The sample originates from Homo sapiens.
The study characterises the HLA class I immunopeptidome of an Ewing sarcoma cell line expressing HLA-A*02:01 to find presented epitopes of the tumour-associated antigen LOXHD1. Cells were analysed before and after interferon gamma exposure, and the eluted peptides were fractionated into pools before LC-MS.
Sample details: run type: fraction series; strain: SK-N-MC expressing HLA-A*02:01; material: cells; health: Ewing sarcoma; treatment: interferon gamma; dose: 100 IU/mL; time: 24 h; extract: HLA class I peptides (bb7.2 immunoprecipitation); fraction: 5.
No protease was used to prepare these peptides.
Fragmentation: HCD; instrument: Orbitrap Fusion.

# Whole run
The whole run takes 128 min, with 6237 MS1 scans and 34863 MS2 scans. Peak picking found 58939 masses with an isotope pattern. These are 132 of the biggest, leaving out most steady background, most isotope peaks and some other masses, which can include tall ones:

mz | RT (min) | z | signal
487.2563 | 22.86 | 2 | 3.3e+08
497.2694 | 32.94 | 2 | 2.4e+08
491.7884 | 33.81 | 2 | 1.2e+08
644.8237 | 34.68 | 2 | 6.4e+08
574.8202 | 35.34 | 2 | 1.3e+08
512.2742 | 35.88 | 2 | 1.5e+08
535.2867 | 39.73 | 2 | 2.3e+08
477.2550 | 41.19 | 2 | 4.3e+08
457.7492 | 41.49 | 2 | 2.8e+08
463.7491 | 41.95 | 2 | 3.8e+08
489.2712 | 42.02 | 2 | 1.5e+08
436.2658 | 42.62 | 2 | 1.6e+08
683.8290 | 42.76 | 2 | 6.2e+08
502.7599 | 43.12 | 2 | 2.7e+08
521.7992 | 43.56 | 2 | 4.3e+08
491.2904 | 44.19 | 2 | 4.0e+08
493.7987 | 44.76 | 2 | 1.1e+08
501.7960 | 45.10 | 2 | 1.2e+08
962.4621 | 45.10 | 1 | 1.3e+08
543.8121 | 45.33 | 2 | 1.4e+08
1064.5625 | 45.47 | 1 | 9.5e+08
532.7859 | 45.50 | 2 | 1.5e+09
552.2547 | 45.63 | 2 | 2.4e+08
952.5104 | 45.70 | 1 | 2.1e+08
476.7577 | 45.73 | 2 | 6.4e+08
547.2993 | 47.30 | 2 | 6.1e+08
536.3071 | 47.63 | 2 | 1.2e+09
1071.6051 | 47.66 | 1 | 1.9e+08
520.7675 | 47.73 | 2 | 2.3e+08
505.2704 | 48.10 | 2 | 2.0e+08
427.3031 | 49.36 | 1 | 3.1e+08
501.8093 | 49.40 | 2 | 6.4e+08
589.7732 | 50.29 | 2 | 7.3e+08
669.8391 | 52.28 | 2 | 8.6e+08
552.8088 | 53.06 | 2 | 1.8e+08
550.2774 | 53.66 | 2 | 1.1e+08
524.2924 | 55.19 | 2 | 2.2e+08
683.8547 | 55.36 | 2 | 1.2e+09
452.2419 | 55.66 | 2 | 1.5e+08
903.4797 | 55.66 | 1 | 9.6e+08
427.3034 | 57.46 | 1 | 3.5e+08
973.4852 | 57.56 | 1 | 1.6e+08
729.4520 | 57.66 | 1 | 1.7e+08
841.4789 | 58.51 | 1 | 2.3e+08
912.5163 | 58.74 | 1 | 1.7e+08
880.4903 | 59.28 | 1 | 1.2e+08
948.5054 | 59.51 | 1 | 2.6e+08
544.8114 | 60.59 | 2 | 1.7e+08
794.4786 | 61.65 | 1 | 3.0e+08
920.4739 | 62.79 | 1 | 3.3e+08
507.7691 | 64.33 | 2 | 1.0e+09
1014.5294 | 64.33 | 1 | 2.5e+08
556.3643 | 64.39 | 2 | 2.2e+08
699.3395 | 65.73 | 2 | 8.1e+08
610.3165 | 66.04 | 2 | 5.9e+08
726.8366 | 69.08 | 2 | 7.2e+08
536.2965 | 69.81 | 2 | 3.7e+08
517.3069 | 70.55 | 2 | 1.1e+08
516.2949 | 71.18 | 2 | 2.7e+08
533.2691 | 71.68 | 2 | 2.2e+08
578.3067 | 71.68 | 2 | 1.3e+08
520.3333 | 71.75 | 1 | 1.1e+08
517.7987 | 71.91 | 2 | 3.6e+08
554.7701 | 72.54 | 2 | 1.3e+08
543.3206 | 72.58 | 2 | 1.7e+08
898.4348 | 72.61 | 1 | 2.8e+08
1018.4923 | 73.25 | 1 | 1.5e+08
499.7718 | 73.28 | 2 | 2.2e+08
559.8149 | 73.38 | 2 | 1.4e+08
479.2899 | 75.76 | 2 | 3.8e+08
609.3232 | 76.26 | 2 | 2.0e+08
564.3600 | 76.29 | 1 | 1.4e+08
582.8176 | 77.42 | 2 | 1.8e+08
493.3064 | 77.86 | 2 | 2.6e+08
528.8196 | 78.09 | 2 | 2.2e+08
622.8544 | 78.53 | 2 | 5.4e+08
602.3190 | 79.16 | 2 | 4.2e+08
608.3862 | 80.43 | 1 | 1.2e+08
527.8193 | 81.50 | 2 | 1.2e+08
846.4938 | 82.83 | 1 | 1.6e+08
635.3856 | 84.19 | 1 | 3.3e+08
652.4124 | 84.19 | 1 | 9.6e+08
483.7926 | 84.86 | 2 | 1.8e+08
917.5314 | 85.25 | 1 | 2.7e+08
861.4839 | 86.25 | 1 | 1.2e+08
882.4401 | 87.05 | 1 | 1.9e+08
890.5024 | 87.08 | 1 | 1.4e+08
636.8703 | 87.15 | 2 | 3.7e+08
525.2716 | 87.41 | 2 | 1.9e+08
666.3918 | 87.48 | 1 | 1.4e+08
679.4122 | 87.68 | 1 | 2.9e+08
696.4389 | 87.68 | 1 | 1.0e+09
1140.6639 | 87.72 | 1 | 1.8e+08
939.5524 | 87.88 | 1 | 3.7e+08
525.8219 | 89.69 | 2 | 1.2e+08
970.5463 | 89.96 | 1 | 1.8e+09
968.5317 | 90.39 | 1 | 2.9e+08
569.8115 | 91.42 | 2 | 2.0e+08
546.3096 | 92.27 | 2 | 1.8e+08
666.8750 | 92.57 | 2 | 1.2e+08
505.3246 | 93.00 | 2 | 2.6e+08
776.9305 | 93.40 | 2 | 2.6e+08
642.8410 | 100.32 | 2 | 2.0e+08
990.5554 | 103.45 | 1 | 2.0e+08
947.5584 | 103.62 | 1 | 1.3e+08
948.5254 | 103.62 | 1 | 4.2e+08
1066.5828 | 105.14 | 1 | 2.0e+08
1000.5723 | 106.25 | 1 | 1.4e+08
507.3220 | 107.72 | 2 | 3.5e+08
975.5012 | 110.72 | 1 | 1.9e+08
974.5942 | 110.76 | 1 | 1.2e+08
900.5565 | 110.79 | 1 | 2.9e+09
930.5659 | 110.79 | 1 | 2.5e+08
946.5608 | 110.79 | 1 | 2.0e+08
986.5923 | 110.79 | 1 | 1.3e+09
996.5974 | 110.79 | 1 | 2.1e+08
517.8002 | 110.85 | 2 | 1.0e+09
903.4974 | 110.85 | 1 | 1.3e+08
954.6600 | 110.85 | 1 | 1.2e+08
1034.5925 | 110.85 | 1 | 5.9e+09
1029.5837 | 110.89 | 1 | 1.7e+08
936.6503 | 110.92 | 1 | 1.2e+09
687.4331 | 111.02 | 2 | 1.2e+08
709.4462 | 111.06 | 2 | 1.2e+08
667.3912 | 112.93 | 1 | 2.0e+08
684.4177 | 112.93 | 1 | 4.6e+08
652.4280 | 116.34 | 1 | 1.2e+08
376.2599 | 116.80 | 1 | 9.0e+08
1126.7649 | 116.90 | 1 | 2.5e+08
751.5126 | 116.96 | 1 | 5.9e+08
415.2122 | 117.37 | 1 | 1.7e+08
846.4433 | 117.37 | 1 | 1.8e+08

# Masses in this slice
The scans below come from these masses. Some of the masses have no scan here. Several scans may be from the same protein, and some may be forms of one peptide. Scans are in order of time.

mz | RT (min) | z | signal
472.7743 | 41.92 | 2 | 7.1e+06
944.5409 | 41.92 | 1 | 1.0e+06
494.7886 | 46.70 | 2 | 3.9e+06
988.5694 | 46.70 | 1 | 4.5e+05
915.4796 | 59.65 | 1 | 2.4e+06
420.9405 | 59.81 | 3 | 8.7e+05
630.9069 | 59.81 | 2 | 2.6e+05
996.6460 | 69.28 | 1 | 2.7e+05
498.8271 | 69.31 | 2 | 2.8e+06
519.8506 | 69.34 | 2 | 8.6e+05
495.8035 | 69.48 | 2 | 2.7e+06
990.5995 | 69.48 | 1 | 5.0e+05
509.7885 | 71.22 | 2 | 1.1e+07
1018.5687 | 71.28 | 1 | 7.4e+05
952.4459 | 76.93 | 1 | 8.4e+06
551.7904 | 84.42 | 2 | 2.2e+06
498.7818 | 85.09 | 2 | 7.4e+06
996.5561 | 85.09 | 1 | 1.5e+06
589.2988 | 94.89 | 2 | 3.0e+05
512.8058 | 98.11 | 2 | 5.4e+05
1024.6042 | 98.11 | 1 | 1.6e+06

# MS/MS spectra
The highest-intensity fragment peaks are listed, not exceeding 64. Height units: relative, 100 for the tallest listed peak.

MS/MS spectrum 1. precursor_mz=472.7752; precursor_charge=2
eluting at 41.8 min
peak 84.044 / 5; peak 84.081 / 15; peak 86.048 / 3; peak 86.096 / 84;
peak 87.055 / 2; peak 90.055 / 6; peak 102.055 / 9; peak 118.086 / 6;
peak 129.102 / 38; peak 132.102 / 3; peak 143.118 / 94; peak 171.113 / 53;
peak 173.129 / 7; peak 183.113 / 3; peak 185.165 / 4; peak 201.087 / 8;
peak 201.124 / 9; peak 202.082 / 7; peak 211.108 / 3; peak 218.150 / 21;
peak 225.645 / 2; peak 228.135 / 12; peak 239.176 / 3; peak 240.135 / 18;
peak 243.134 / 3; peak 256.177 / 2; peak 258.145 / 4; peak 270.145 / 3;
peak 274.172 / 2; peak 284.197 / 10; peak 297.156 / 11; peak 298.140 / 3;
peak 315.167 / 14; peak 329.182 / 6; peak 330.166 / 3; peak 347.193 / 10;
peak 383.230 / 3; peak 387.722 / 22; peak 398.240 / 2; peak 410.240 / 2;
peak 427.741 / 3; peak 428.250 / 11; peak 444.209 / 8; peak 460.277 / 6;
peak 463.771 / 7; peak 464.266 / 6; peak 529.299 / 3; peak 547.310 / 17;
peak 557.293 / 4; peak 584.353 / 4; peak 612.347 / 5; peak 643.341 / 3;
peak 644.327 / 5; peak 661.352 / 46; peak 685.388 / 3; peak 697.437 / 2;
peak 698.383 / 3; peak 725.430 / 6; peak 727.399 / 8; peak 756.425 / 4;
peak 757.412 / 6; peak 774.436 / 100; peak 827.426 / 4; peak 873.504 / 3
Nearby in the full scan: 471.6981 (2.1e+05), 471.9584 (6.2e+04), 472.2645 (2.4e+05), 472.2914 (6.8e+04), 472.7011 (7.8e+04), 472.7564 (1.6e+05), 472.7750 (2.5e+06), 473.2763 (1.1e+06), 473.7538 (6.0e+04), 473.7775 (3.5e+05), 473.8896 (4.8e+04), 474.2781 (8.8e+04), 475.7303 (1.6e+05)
ID: AVINSLEKA - 99%
What each peak is: y7 774.436, a2 143.118, imm L/I 86.096, b2 171.113, y6 661.352, y7^2 387.722, y2 218.150, int EK-H2O 240.135, y5 547.310, imm K-NH3 84.081, int INS 315.167, int IN 228.135, b8^2 428.250, int INS-H2O 297.156, b3 284.197, y3 347.193, imm E 102.055, y2-NH3 201.124, int NSLE 444.209, b7 727.399, int NS 202.082, p-H2O^2 463.771, y3-H2O 329.182, y4 460.277, y7-NH3 757.412, y1 90.055, p-NH3^2 464.266, y6-NH3 644.327, imm E-H2O 84.044, int EK 258.145, y7-H2O 756.425, y8 873.504, int LE 243.134, y3-NH3 330.166, y6-H2O 643.341, y5-H2O 529.299, imm N 87.055, b4 398.240

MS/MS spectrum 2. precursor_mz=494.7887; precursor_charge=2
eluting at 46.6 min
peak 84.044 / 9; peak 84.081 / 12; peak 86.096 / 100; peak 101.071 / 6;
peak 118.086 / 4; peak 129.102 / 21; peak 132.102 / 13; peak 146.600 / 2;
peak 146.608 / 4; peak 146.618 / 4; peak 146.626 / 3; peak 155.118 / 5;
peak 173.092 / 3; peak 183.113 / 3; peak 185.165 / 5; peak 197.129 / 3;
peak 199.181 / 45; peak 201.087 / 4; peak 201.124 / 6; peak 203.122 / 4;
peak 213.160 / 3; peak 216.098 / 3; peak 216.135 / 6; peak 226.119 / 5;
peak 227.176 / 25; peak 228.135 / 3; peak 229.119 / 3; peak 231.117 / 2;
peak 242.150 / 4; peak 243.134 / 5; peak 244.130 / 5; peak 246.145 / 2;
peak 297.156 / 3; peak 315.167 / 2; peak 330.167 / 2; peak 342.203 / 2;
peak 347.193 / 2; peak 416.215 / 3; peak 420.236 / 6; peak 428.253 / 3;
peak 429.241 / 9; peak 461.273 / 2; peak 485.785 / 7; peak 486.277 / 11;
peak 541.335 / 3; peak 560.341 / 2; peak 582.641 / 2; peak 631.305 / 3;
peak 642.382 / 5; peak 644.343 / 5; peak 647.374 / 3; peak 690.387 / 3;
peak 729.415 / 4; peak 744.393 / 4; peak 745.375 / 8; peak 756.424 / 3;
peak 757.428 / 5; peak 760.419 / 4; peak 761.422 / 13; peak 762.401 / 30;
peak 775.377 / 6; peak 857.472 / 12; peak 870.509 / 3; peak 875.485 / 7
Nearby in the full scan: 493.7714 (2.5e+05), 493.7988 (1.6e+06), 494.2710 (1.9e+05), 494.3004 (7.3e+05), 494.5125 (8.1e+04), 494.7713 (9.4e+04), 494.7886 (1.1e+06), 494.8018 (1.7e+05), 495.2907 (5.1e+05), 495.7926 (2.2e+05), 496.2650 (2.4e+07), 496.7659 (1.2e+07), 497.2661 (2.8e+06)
ID: LLDKATSQL - 99%
What each peak is: imm L/I 86.096, a2 199.181, y7 762.401, b2 227.176, y1 132.102, b8 857.472, imm K-NH3 84.081, p-NH3^2 486.277, imm Q-NH3 84.044, b8^2 429.241, y7-NH3 745.375, p-H2O^2 485.785, y8 875.485, imm Q 101.071, int DK-CO 216.135, b8-H2O^2 420.236, int LD-CO 201.124, b6 642.382, int DK 244.130, y2-NH3 243.134, b7 729.415, y2-H2O 242.150, y7-H2O 744.393, int LD 229.119, int DKAT 416.215, int SQ 216.098, int LDKA 428.253, b5 541.335, int AT 173.092, y6 647.374, y3-NH3 330.167, y3 347.193, b3 342.203, int DKA 315.167

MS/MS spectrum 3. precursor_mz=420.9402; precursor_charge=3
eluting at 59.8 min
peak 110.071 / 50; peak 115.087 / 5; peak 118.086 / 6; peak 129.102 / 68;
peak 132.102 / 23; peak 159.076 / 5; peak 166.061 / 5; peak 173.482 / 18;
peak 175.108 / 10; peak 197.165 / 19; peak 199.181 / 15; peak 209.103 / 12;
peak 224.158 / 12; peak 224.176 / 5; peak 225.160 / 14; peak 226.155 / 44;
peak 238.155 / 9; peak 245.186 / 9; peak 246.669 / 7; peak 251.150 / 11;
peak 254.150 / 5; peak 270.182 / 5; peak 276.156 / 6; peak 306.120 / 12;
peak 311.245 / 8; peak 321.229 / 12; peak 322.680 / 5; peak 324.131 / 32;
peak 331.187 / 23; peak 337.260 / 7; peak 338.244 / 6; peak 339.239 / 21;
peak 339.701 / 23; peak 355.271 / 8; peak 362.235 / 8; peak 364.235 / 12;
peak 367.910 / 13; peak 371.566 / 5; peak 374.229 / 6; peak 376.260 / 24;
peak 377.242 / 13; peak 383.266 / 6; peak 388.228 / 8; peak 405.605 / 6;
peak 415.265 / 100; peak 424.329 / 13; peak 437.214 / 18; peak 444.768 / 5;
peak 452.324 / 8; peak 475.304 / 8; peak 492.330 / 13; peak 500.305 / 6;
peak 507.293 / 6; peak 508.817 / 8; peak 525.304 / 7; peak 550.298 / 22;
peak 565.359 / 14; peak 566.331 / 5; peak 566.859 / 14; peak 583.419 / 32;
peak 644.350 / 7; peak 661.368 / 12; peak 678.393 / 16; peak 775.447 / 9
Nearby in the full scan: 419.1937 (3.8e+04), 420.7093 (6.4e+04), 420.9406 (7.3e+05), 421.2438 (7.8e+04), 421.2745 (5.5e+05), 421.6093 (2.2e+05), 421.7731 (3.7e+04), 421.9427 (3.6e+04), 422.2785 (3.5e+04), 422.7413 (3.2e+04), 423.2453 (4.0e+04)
ID: KLIHADPKLLL - 99%
What each peak is: p-NH3^3 415.265, imm H 110.071, int PK 226.155, int HAD 324.131, y5 583.419, b6-NH3^2 331.187, y1 132.102, b6^2 339.701, int PKL 339.239, int IHAD 437.214, b6 678.393, y10^2 566.859, b2-NH3 225.160, b10^2 565.359, b4 492.330, int LIH 364.235, b6-NH3 661.368, int HA 209.103, int IH 251.150, b4-NH3^2 238.155, y2 245.186, b7 775.447, int PKLL 452.324, b4-NH3 475.304, b3 355.271, b9^2 508.817, b7^2 388.228, b4^2 246.669, b3-H2O 337.260, b3-NH3 338.244, b9-NH3^2 500.305, b2-H2O 224.176, y8-H2O^2 444.768

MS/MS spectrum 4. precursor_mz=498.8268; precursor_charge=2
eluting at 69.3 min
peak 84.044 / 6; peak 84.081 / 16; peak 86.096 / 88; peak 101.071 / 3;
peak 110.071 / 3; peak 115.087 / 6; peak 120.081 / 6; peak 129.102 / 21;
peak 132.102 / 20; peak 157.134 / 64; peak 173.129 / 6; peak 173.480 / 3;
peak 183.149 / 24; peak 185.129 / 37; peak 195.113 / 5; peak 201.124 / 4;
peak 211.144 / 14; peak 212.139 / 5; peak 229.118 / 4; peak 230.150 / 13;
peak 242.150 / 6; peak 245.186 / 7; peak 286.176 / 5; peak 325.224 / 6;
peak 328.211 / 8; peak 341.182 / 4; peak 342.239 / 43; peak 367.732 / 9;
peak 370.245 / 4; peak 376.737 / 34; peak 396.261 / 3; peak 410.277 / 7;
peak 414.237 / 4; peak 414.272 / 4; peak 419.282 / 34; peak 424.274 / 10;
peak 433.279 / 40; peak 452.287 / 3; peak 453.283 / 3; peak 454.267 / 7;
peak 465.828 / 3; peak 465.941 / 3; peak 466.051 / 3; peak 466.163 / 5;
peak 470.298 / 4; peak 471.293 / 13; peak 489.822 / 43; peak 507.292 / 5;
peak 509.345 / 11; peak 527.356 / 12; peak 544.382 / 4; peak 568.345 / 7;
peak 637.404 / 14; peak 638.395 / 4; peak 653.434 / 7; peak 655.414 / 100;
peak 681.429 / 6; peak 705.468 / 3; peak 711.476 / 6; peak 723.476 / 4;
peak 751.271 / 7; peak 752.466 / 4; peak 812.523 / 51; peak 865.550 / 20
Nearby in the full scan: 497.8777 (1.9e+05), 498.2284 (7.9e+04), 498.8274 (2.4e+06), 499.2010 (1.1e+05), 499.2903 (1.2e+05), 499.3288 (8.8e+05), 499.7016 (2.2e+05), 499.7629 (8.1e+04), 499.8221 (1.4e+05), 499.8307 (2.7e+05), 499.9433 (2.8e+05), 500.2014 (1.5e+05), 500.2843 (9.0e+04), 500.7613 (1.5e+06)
ID: ALTKLQPLL - 99%
What each peak is: b6 655.414, imm L/I 86.096, a2 157.134, y7 812.523, p-H2O^2 489.822, y3 342.239, b8^2 433.279, b2 185.129, b7^2 376.737, int PL-CO 183.149, y1 132.102, b8 865.550, imm K-NH3 84.081, b6-H2O 637.404, int PL 211.144, int TKLQ 471.293, int TK 230.150, b5 527.356, b5-H2O 509.345, b8-H2O^2 424.274, b7-H2O^2 367.732, b6^2 328.211, y2 245.186, int LQ 242.150, y6 711.476, imm Q-NH3 84.044, b3 286.176, int TK-H2O 212.139, b4 414.272, y4 470.298, b7 752.466, int KLQ 370.245, imm Q 101.071, b4-H2O 396.261, y4-H2O 452.287

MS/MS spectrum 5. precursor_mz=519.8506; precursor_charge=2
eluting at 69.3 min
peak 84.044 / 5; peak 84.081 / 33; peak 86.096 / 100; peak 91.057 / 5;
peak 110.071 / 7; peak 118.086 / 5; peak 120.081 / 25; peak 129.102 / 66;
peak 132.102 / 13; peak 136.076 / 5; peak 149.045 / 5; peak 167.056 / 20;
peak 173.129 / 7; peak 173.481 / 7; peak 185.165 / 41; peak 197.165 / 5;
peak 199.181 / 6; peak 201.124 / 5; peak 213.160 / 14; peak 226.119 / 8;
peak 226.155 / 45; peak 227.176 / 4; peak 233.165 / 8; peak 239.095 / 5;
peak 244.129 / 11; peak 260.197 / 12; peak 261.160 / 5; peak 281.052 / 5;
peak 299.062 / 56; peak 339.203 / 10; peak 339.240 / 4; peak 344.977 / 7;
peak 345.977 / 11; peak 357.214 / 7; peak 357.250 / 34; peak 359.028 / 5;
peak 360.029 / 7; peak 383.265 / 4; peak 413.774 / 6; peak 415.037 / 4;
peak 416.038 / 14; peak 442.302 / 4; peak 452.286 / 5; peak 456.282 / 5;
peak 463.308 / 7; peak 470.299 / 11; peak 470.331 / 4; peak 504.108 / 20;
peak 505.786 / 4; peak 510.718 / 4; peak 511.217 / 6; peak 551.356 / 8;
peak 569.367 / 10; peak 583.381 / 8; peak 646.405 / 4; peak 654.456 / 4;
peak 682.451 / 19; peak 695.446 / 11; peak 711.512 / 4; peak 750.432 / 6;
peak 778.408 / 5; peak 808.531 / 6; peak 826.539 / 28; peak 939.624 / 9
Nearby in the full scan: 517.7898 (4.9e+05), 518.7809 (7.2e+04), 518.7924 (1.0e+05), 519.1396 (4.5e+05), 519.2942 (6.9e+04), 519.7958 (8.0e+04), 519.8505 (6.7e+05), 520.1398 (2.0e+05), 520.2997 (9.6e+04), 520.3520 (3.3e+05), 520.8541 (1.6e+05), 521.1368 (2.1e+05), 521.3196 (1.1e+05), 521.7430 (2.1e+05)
ID: VLDKLLPKL - 99%
What each peak is: imm L/I 86.096, a2 185.165, y3 357.250, imm K-NH3 84.081, y7 826.539, b6 682.451, b2 213.160, y1 132.102, y2 260.197, int LDKL 470.299, b5 569.367, y8 939.624, b5-H2O 551.356, int LDK 357.214, y7^2 413.774, y7-H2O 808.531, b4 456.282, y3-H2O 339.240, y6 711.512, y4 470.331, a6 654.456

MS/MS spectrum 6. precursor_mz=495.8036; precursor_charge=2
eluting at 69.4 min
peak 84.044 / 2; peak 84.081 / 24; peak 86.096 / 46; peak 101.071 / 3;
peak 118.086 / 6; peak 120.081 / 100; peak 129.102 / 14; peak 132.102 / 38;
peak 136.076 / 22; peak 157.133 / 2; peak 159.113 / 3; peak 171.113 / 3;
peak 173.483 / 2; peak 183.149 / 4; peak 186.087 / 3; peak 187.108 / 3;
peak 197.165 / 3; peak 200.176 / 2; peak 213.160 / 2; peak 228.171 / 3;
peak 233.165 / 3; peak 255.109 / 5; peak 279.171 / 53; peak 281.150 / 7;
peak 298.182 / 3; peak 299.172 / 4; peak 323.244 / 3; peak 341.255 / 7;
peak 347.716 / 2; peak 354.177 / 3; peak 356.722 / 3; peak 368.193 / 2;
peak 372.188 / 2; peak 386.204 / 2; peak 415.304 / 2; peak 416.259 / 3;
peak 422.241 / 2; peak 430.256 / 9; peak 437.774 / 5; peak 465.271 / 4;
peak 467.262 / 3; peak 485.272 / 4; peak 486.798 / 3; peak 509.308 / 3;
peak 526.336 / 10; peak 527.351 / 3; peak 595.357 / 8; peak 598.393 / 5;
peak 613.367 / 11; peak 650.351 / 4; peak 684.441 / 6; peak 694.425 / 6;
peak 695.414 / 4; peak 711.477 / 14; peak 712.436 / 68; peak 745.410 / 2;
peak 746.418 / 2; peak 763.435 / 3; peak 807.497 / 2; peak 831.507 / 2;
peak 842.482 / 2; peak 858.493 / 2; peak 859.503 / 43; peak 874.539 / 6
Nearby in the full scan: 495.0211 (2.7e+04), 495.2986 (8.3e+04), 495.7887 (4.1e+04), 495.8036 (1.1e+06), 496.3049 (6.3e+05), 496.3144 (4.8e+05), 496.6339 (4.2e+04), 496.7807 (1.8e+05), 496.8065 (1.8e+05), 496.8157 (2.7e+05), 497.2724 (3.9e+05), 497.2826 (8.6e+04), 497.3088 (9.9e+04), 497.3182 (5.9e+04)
ID: KVLGQSVFL - 99%
What each peak is: imm F 120.081, b7 712.436, y2 279.171, imm L/I 86.096, b8 859.503, y1 132.102, imm K-NH3 84.081, b6 613.367, b5 526.336, b8^2 430.256, b6-H2O 595.357, b3 341.255, b7-H2O 694.425, a7 684.441, int LGQ 299.172, y6 650.351, b7-NH3 695.414, y4 465.271, y7 763.435, imm Q 101.071, p-H2O^2 486.798, b2 228.171, int SV-CO 159.113, b5-NH3 509.308, int SV 187.108, b3-H2O 323.244, int LG 171.113, int GQ 186.087, b7^2 356.722, b6-H2O^2 298.182, int LGQS 386.204, imm Q-NH3 84.044, b7-H2O^2 347.716, a8 831.507, a2 200.176, int GQSV 372.188, b8-NH3 842.482, int VL 213.160

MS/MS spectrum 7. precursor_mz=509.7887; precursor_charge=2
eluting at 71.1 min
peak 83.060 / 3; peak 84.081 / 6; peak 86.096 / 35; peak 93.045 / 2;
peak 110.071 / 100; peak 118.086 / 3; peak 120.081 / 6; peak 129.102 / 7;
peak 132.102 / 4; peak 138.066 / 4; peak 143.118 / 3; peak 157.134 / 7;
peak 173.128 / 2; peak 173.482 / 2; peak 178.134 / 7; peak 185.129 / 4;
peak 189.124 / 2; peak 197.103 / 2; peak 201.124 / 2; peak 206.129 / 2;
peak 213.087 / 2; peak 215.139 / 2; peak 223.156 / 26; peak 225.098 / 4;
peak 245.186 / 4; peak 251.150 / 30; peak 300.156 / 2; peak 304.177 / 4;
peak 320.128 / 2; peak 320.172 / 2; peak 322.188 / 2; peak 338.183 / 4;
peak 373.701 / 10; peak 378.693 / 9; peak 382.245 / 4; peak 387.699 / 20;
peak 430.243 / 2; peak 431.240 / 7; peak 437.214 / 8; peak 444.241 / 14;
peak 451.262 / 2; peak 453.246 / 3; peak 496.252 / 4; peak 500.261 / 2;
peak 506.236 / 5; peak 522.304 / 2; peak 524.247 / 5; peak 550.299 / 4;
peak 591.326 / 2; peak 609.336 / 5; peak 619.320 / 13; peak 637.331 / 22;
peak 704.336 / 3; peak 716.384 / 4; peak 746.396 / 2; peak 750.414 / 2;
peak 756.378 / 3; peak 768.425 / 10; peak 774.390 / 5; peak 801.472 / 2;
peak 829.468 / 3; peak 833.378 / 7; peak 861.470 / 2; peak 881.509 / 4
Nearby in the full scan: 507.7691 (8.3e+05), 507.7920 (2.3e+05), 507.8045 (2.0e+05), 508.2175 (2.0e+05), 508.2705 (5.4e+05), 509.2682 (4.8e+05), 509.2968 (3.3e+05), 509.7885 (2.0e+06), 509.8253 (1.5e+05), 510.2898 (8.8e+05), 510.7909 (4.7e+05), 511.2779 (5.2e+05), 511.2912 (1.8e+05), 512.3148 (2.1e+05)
ID: HLADLSHLI - 99%
What each peak is: imm H 110.071, imm L/I 86.096, b2 251.150, a2 223.156, b6 637.331, b7^2 387.699, b8^2 444.241, b6-H2O 619.320, y7 768.425, b7-H2O^2 378.693, b4 437.214, int LA-CO 157.134, b7 774.390, a6 609.336, b3-H2O 304.177, int LA 185.129, b5 550.299, y1 132.102, y8 881.509, int SH 225.098, y2 245.186, int LSH 338.183, y3 382.245, b7-H2O 756.378, a7 746.396, int LS-CO 173.128, y7-H2O 750.414, a5 522.304, int LAD 300.156, int SH-CO 197.103, y4-H2O 451.262, b3 322.188, int LSH-H2O 320.172, int LS 201.124

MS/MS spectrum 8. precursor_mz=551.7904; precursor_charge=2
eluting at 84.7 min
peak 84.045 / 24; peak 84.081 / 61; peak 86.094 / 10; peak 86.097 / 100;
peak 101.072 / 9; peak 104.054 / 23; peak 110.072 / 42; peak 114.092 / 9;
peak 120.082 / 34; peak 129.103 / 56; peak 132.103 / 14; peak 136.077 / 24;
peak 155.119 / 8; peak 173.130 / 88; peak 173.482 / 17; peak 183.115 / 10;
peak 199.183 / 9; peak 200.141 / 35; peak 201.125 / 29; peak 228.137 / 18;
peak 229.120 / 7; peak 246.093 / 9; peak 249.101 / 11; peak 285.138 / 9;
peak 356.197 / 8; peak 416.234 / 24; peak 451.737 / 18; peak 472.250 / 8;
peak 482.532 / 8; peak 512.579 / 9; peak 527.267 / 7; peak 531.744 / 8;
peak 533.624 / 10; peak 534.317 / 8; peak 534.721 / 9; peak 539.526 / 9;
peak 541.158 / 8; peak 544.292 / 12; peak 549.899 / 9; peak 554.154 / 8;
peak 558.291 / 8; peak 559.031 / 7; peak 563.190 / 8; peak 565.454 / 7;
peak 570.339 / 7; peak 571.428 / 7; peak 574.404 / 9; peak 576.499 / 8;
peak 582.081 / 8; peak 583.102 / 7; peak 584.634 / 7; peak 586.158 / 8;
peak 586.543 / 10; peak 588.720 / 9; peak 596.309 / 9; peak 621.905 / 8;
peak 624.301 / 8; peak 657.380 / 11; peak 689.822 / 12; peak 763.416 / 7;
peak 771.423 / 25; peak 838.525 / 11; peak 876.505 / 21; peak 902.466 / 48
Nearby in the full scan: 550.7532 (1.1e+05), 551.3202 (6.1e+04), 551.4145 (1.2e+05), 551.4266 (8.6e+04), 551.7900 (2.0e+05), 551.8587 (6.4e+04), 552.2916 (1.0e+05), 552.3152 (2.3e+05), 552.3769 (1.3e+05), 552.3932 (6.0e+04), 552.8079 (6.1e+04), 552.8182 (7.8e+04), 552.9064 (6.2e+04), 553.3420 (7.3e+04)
ID: SLMNIQHFL - 99%
What each peak is: imm L/I 86.097, a2 173.130, y7 902.466, imm H 110.072, int NI-CO 200.141, imm F 120.082, b2 201.125, y6 771.423, imm Q-NH3 84.045, y3 416.234, imm M 104.054, int NI 228.137, y7^2 451.737, y1 132.103, y4 544.292, y5 657.380, b2-H2O 183.115, int MN 246.093, imm Q 101.072, int HF 285.138, y1-H2O 114.092, int NIQ 356.197, y4-NH3 527.267

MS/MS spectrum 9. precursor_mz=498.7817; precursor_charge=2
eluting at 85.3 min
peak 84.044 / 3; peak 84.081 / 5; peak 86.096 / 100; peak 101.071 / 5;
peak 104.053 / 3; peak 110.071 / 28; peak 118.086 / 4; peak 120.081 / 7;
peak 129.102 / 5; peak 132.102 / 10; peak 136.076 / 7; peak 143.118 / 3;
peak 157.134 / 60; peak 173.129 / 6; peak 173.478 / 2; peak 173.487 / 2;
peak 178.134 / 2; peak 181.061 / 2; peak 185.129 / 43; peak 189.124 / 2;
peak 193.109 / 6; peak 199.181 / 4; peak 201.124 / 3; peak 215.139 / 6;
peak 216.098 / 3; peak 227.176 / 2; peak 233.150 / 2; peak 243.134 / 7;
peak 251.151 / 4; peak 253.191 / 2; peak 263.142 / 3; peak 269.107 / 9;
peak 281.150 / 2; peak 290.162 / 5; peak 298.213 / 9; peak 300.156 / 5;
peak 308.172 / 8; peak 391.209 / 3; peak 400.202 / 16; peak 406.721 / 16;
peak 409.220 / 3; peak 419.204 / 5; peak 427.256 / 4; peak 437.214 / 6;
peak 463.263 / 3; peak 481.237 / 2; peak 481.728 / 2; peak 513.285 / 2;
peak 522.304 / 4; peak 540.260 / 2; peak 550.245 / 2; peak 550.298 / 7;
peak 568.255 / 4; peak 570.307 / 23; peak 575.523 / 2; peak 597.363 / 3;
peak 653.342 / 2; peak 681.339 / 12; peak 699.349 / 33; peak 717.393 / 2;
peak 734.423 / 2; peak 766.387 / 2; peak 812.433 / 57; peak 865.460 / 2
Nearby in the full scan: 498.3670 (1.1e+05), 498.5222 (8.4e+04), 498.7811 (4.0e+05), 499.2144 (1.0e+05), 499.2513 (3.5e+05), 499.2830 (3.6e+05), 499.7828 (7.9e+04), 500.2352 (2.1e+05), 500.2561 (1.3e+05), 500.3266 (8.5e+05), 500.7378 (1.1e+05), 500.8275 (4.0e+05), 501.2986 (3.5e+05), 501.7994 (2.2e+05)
ID: ALLEGLHML - 99%
What each peak is: imm L/I 86.096, a2 157.134, y7 812.433, b2 185.129, y6 699.349, imm H 110.071, y5 570.307, y7^2 406.721, y3 400.202, y6-H2O 681.339, y1 132.102, b3 298.213, int HM 269.107, int GLH 308.172, int LE 243.134, int LE-CO 215.139, int EGLH 437.214, int LEG 300.156, int LL-CO 199.181, b4 427.256, int LH 251.151, imm M 104.053, imm E-H2O 84.044, y8^2 463.263, y2 263.142, b6 597.363, b8 865.460, int LL 227.176, y4 513.285, b7 734.423

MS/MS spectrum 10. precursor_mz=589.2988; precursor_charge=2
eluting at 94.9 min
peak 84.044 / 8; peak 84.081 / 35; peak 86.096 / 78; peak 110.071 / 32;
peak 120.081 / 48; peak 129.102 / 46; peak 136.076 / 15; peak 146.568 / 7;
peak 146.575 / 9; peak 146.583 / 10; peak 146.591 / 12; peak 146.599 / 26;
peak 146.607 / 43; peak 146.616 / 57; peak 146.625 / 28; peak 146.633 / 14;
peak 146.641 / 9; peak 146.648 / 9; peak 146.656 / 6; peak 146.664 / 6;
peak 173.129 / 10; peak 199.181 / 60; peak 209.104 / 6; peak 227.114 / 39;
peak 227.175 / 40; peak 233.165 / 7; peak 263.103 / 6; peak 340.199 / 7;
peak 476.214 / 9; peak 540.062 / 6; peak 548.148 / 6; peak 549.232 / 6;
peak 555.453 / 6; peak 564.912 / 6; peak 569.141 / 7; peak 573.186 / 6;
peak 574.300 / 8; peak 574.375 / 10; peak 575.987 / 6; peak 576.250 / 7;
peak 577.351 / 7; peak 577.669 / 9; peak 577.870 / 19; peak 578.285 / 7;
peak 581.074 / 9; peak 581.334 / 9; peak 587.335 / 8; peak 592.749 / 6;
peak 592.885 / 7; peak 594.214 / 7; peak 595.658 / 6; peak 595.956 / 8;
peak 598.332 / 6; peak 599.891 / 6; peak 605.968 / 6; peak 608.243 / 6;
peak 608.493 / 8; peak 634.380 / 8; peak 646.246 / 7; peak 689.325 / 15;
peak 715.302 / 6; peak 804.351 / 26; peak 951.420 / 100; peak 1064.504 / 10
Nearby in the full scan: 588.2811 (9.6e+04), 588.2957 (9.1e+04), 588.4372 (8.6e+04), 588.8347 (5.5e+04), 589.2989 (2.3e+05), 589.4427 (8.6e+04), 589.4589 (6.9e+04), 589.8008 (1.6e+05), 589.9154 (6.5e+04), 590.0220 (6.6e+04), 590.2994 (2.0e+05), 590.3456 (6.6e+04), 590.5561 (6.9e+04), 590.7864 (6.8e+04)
ID: LLFDDSFLHA - 99%
What each peak is: y8 951.420, imm L/I 86.096, a2 199.181, imm F 120.081, b2 227.175, y2 227.114, imm H 110.071, y7 804.351, y6 689.325, y9 1064.504, y8^2 476.214, y5 574.300, y3 340.199, int FD 263.103, y2-H2O 209.104

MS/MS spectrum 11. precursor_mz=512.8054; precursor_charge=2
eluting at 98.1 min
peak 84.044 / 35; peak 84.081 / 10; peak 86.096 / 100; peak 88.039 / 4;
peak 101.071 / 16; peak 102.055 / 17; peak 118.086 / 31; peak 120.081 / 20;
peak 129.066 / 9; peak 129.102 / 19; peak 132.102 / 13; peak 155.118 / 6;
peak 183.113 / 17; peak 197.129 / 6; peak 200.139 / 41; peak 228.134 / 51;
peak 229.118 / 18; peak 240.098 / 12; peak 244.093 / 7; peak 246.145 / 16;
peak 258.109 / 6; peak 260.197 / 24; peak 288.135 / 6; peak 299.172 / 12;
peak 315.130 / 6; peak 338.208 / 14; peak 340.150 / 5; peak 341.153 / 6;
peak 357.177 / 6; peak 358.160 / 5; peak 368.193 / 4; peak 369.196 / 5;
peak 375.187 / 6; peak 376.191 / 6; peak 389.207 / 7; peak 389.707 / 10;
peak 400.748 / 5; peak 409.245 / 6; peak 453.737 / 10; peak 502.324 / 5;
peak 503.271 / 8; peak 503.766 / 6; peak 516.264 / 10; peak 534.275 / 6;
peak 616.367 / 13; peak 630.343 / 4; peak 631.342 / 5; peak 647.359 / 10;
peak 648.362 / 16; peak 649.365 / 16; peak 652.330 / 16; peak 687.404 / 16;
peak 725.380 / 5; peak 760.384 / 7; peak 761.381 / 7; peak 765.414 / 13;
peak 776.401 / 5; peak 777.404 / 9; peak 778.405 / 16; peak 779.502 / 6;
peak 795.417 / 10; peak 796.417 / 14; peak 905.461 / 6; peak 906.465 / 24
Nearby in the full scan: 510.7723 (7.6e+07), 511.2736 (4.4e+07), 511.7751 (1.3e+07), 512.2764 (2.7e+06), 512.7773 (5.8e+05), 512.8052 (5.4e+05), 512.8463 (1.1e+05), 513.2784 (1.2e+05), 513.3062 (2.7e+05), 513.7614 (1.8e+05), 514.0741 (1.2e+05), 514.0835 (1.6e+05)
ID: (pyro)-QLLANEIKL - 99%
What each peak is: imm L/I 86.096, a1 84.044, y2 260.197, imm E 102.055, imm Q 101.071, b6 652.330, y6 687.404, b3 338.208, y5 616.367, b7 765.414, y1 132.102, int LAN 299.172, imm K-NH3 84.081, int NEI 357.177, a2 197.129, int ANE 315.130, b4 409.245, y4 502.324, y7^2 400.748

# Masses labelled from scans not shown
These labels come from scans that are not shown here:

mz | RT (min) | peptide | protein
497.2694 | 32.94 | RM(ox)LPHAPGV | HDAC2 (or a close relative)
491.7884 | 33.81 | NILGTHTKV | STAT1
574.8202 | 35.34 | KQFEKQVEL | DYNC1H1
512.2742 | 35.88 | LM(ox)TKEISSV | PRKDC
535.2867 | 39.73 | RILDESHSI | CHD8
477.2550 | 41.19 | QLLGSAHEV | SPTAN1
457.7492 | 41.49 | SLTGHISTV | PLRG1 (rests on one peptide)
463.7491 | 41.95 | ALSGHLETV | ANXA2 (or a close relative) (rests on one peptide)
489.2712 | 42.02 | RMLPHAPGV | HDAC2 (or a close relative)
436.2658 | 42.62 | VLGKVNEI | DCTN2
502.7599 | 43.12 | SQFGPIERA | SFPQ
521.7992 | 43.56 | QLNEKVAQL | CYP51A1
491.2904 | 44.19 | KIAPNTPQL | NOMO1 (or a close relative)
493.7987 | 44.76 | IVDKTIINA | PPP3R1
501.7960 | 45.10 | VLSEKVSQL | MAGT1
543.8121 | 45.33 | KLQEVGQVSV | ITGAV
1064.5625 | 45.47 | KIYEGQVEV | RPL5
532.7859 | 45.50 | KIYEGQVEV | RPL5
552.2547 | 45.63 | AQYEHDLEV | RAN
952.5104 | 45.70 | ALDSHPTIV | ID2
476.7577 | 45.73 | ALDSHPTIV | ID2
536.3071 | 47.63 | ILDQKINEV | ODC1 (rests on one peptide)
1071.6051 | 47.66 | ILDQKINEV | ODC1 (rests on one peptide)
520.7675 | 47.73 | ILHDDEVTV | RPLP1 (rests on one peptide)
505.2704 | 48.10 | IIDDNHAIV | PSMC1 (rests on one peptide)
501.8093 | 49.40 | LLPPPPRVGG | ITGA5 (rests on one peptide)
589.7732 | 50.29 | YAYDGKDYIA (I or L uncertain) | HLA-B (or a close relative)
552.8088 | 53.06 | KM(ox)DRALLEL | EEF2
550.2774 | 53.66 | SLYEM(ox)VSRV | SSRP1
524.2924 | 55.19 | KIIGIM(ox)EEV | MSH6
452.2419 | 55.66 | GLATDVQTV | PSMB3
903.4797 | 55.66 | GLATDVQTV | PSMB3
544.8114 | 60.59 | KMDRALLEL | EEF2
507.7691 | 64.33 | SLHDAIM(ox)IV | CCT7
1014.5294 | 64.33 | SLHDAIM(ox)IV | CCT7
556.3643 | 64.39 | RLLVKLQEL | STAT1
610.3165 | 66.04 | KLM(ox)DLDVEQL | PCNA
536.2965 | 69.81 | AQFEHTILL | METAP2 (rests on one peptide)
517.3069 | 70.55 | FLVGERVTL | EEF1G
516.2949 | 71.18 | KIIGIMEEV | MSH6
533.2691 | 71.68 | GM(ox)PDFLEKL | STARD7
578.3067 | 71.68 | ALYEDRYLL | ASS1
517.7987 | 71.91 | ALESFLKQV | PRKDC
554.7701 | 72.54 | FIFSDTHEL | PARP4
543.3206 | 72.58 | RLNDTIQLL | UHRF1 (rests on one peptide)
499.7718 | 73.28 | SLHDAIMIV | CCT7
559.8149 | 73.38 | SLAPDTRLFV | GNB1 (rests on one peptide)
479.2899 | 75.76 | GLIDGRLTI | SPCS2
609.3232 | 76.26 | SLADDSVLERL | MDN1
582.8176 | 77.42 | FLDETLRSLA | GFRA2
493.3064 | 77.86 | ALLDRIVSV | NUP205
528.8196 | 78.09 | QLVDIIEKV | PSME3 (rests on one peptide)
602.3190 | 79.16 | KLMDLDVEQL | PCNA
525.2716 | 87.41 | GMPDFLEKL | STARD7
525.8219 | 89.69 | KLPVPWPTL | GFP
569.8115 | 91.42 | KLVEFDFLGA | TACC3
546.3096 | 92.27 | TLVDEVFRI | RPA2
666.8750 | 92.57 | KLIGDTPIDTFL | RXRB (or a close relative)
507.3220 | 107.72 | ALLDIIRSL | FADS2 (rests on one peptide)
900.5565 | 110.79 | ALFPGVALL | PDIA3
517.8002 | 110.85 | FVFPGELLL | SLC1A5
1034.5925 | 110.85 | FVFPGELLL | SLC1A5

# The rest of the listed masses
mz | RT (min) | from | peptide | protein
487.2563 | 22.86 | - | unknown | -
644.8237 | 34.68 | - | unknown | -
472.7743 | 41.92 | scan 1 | AVINSLEKA | NF1
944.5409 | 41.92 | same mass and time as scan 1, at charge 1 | AVINSLEKA | NF1
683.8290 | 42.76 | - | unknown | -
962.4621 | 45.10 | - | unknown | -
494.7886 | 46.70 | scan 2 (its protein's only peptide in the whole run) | LLDKATSQL | HGS (rests on one peptide)
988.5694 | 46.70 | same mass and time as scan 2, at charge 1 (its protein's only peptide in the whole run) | LLDKATSQL | HGS (rests on one peptide)
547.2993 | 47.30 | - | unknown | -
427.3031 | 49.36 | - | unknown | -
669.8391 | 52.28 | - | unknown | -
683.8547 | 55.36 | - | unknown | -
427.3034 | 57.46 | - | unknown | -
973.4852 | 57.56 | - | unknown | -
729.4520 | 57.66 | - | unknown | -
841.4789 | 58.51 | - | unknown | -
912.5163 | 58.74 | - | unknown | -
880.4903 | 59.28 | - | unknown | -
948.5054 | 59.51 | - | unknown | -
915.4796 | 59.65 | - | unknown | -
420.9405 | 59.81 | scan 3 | KLIHADPKLLL | NF1
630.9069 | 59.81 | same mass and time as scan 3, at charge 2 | KLIHADPKLLL | NF1
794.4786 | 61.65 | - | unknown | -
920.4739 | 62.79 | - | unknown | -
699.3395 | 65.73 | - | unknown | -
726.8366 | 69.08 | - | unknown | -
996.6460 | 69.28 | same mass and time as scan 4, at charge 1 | ALTKLQPLL | NF1
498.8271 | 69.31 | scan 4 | ALTKLQPLL | NF1
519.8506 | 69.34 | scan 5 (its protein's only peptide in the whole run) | VLDKLLPKL | SMARCA5 (rests on one peptide)
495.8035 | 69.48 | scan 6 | KVLGQSVFL | NF1
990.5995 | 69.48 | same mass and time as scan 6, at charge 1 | KVLGQSVFL | NF1
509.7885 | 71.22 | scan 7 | HLADLSHLI | RIMKLB
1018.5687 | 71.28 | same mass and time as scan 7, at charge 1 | HLADLSHLI | RIMKLB
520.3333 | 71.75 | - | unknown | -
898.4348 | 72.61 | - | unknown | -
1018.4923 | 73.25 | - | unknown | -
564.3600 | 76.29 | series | likely a PEG-type polymer or detergent, in a series with steps of C2H4O | -
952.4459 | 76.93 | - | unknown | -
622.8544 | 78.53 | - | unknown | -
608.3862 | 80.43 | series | likely a PEG-type polymer or detergent, in a series with steps of C2H4O | -
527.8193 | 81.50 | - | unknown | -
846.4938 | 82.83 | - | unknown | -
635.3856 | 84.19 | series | likely a PEG-type polymer or detergent, in a series with steps of C2H4O | -
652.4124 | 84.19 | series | likely a PEG-type polymer or detergent, in a series with steps of C2H4O | -
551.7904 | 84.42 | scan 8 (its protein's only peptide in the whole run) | SLMNIQHFL | BLTP3B (rests on one peptide)
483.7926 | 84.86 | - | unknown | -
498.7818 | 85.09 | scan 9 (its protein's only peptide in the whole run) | ALLEGLHML | PRAMEF13 (or a close relative) (rests on one peptide)
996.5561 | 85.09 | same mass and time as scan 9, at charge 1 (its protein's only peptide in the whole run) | ALLEGLHML | PRAMEF13 (or a close relative) (rests on one peptide)
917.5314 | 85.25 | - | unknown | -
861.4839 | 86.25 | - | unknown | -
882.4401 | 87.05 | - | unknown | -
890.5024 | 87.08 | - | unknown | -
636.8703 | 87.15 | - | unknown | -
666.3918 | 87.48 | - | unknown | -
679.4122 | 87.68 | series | likely a PEG-type polymer or detergent, in a series with steps of C2H4O | -
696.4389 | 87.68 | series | likely a PEG-type polymer or detergent, in a series with steps of C2H4O | -
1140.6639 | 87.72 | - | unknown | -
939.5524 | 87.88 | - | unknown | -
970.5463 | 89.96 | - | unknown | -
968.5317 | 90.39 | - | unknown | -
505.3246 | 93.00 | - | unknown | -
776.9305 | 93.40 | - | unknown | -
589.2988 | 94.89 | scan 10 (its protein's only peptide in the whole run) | LLFDDSFLHA | ASPHD2 (rests on one peptide)
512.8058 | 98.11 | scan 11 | (pyro)-QLLANEIKL | RIMKLB
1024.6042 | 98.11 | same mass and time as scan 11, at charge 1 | (pyro)-QLLANEIKL | RIMKLB
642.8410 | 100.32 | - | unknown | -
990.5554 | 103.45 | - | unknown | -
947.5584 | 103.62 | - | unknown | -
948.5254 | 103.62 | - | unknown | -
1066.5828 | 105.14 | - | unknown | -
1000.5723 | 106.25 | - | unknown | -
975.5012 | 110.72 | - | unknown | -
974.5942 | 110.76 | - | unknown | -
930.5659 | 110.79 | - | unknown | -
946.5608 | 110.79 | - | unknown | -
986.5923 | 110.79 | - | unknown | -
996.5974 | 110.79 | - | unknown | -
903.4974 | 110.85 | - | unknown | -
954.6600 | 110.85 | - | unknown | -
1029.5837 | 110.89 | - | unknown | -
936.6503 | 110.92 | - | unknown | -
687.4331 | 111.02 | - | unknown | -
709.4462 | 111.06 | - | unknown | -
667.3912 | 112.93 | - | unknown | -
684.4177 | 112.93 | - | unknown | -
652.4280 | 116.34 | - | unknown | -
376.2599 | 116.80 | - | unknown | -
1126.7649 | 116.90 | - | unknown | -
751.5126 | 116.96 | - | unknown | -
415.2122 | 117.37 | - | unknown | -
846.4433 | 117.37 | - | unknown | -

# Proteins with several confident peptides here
- Scans 1, 3, 4 and 6: 4 peptides of Neurofibromin (NF1, P21359). These scans cover residues 211-219, 498-508, 1771-1779 and 2297-2305 of its 2839 residues.
- Scans 7 and 11: 2 peptides of Beta-citrylglutamate synthase B (RIMKLB, Q9ULI2). These scans cover residues 176-184 and 375-383 of its 386 residues.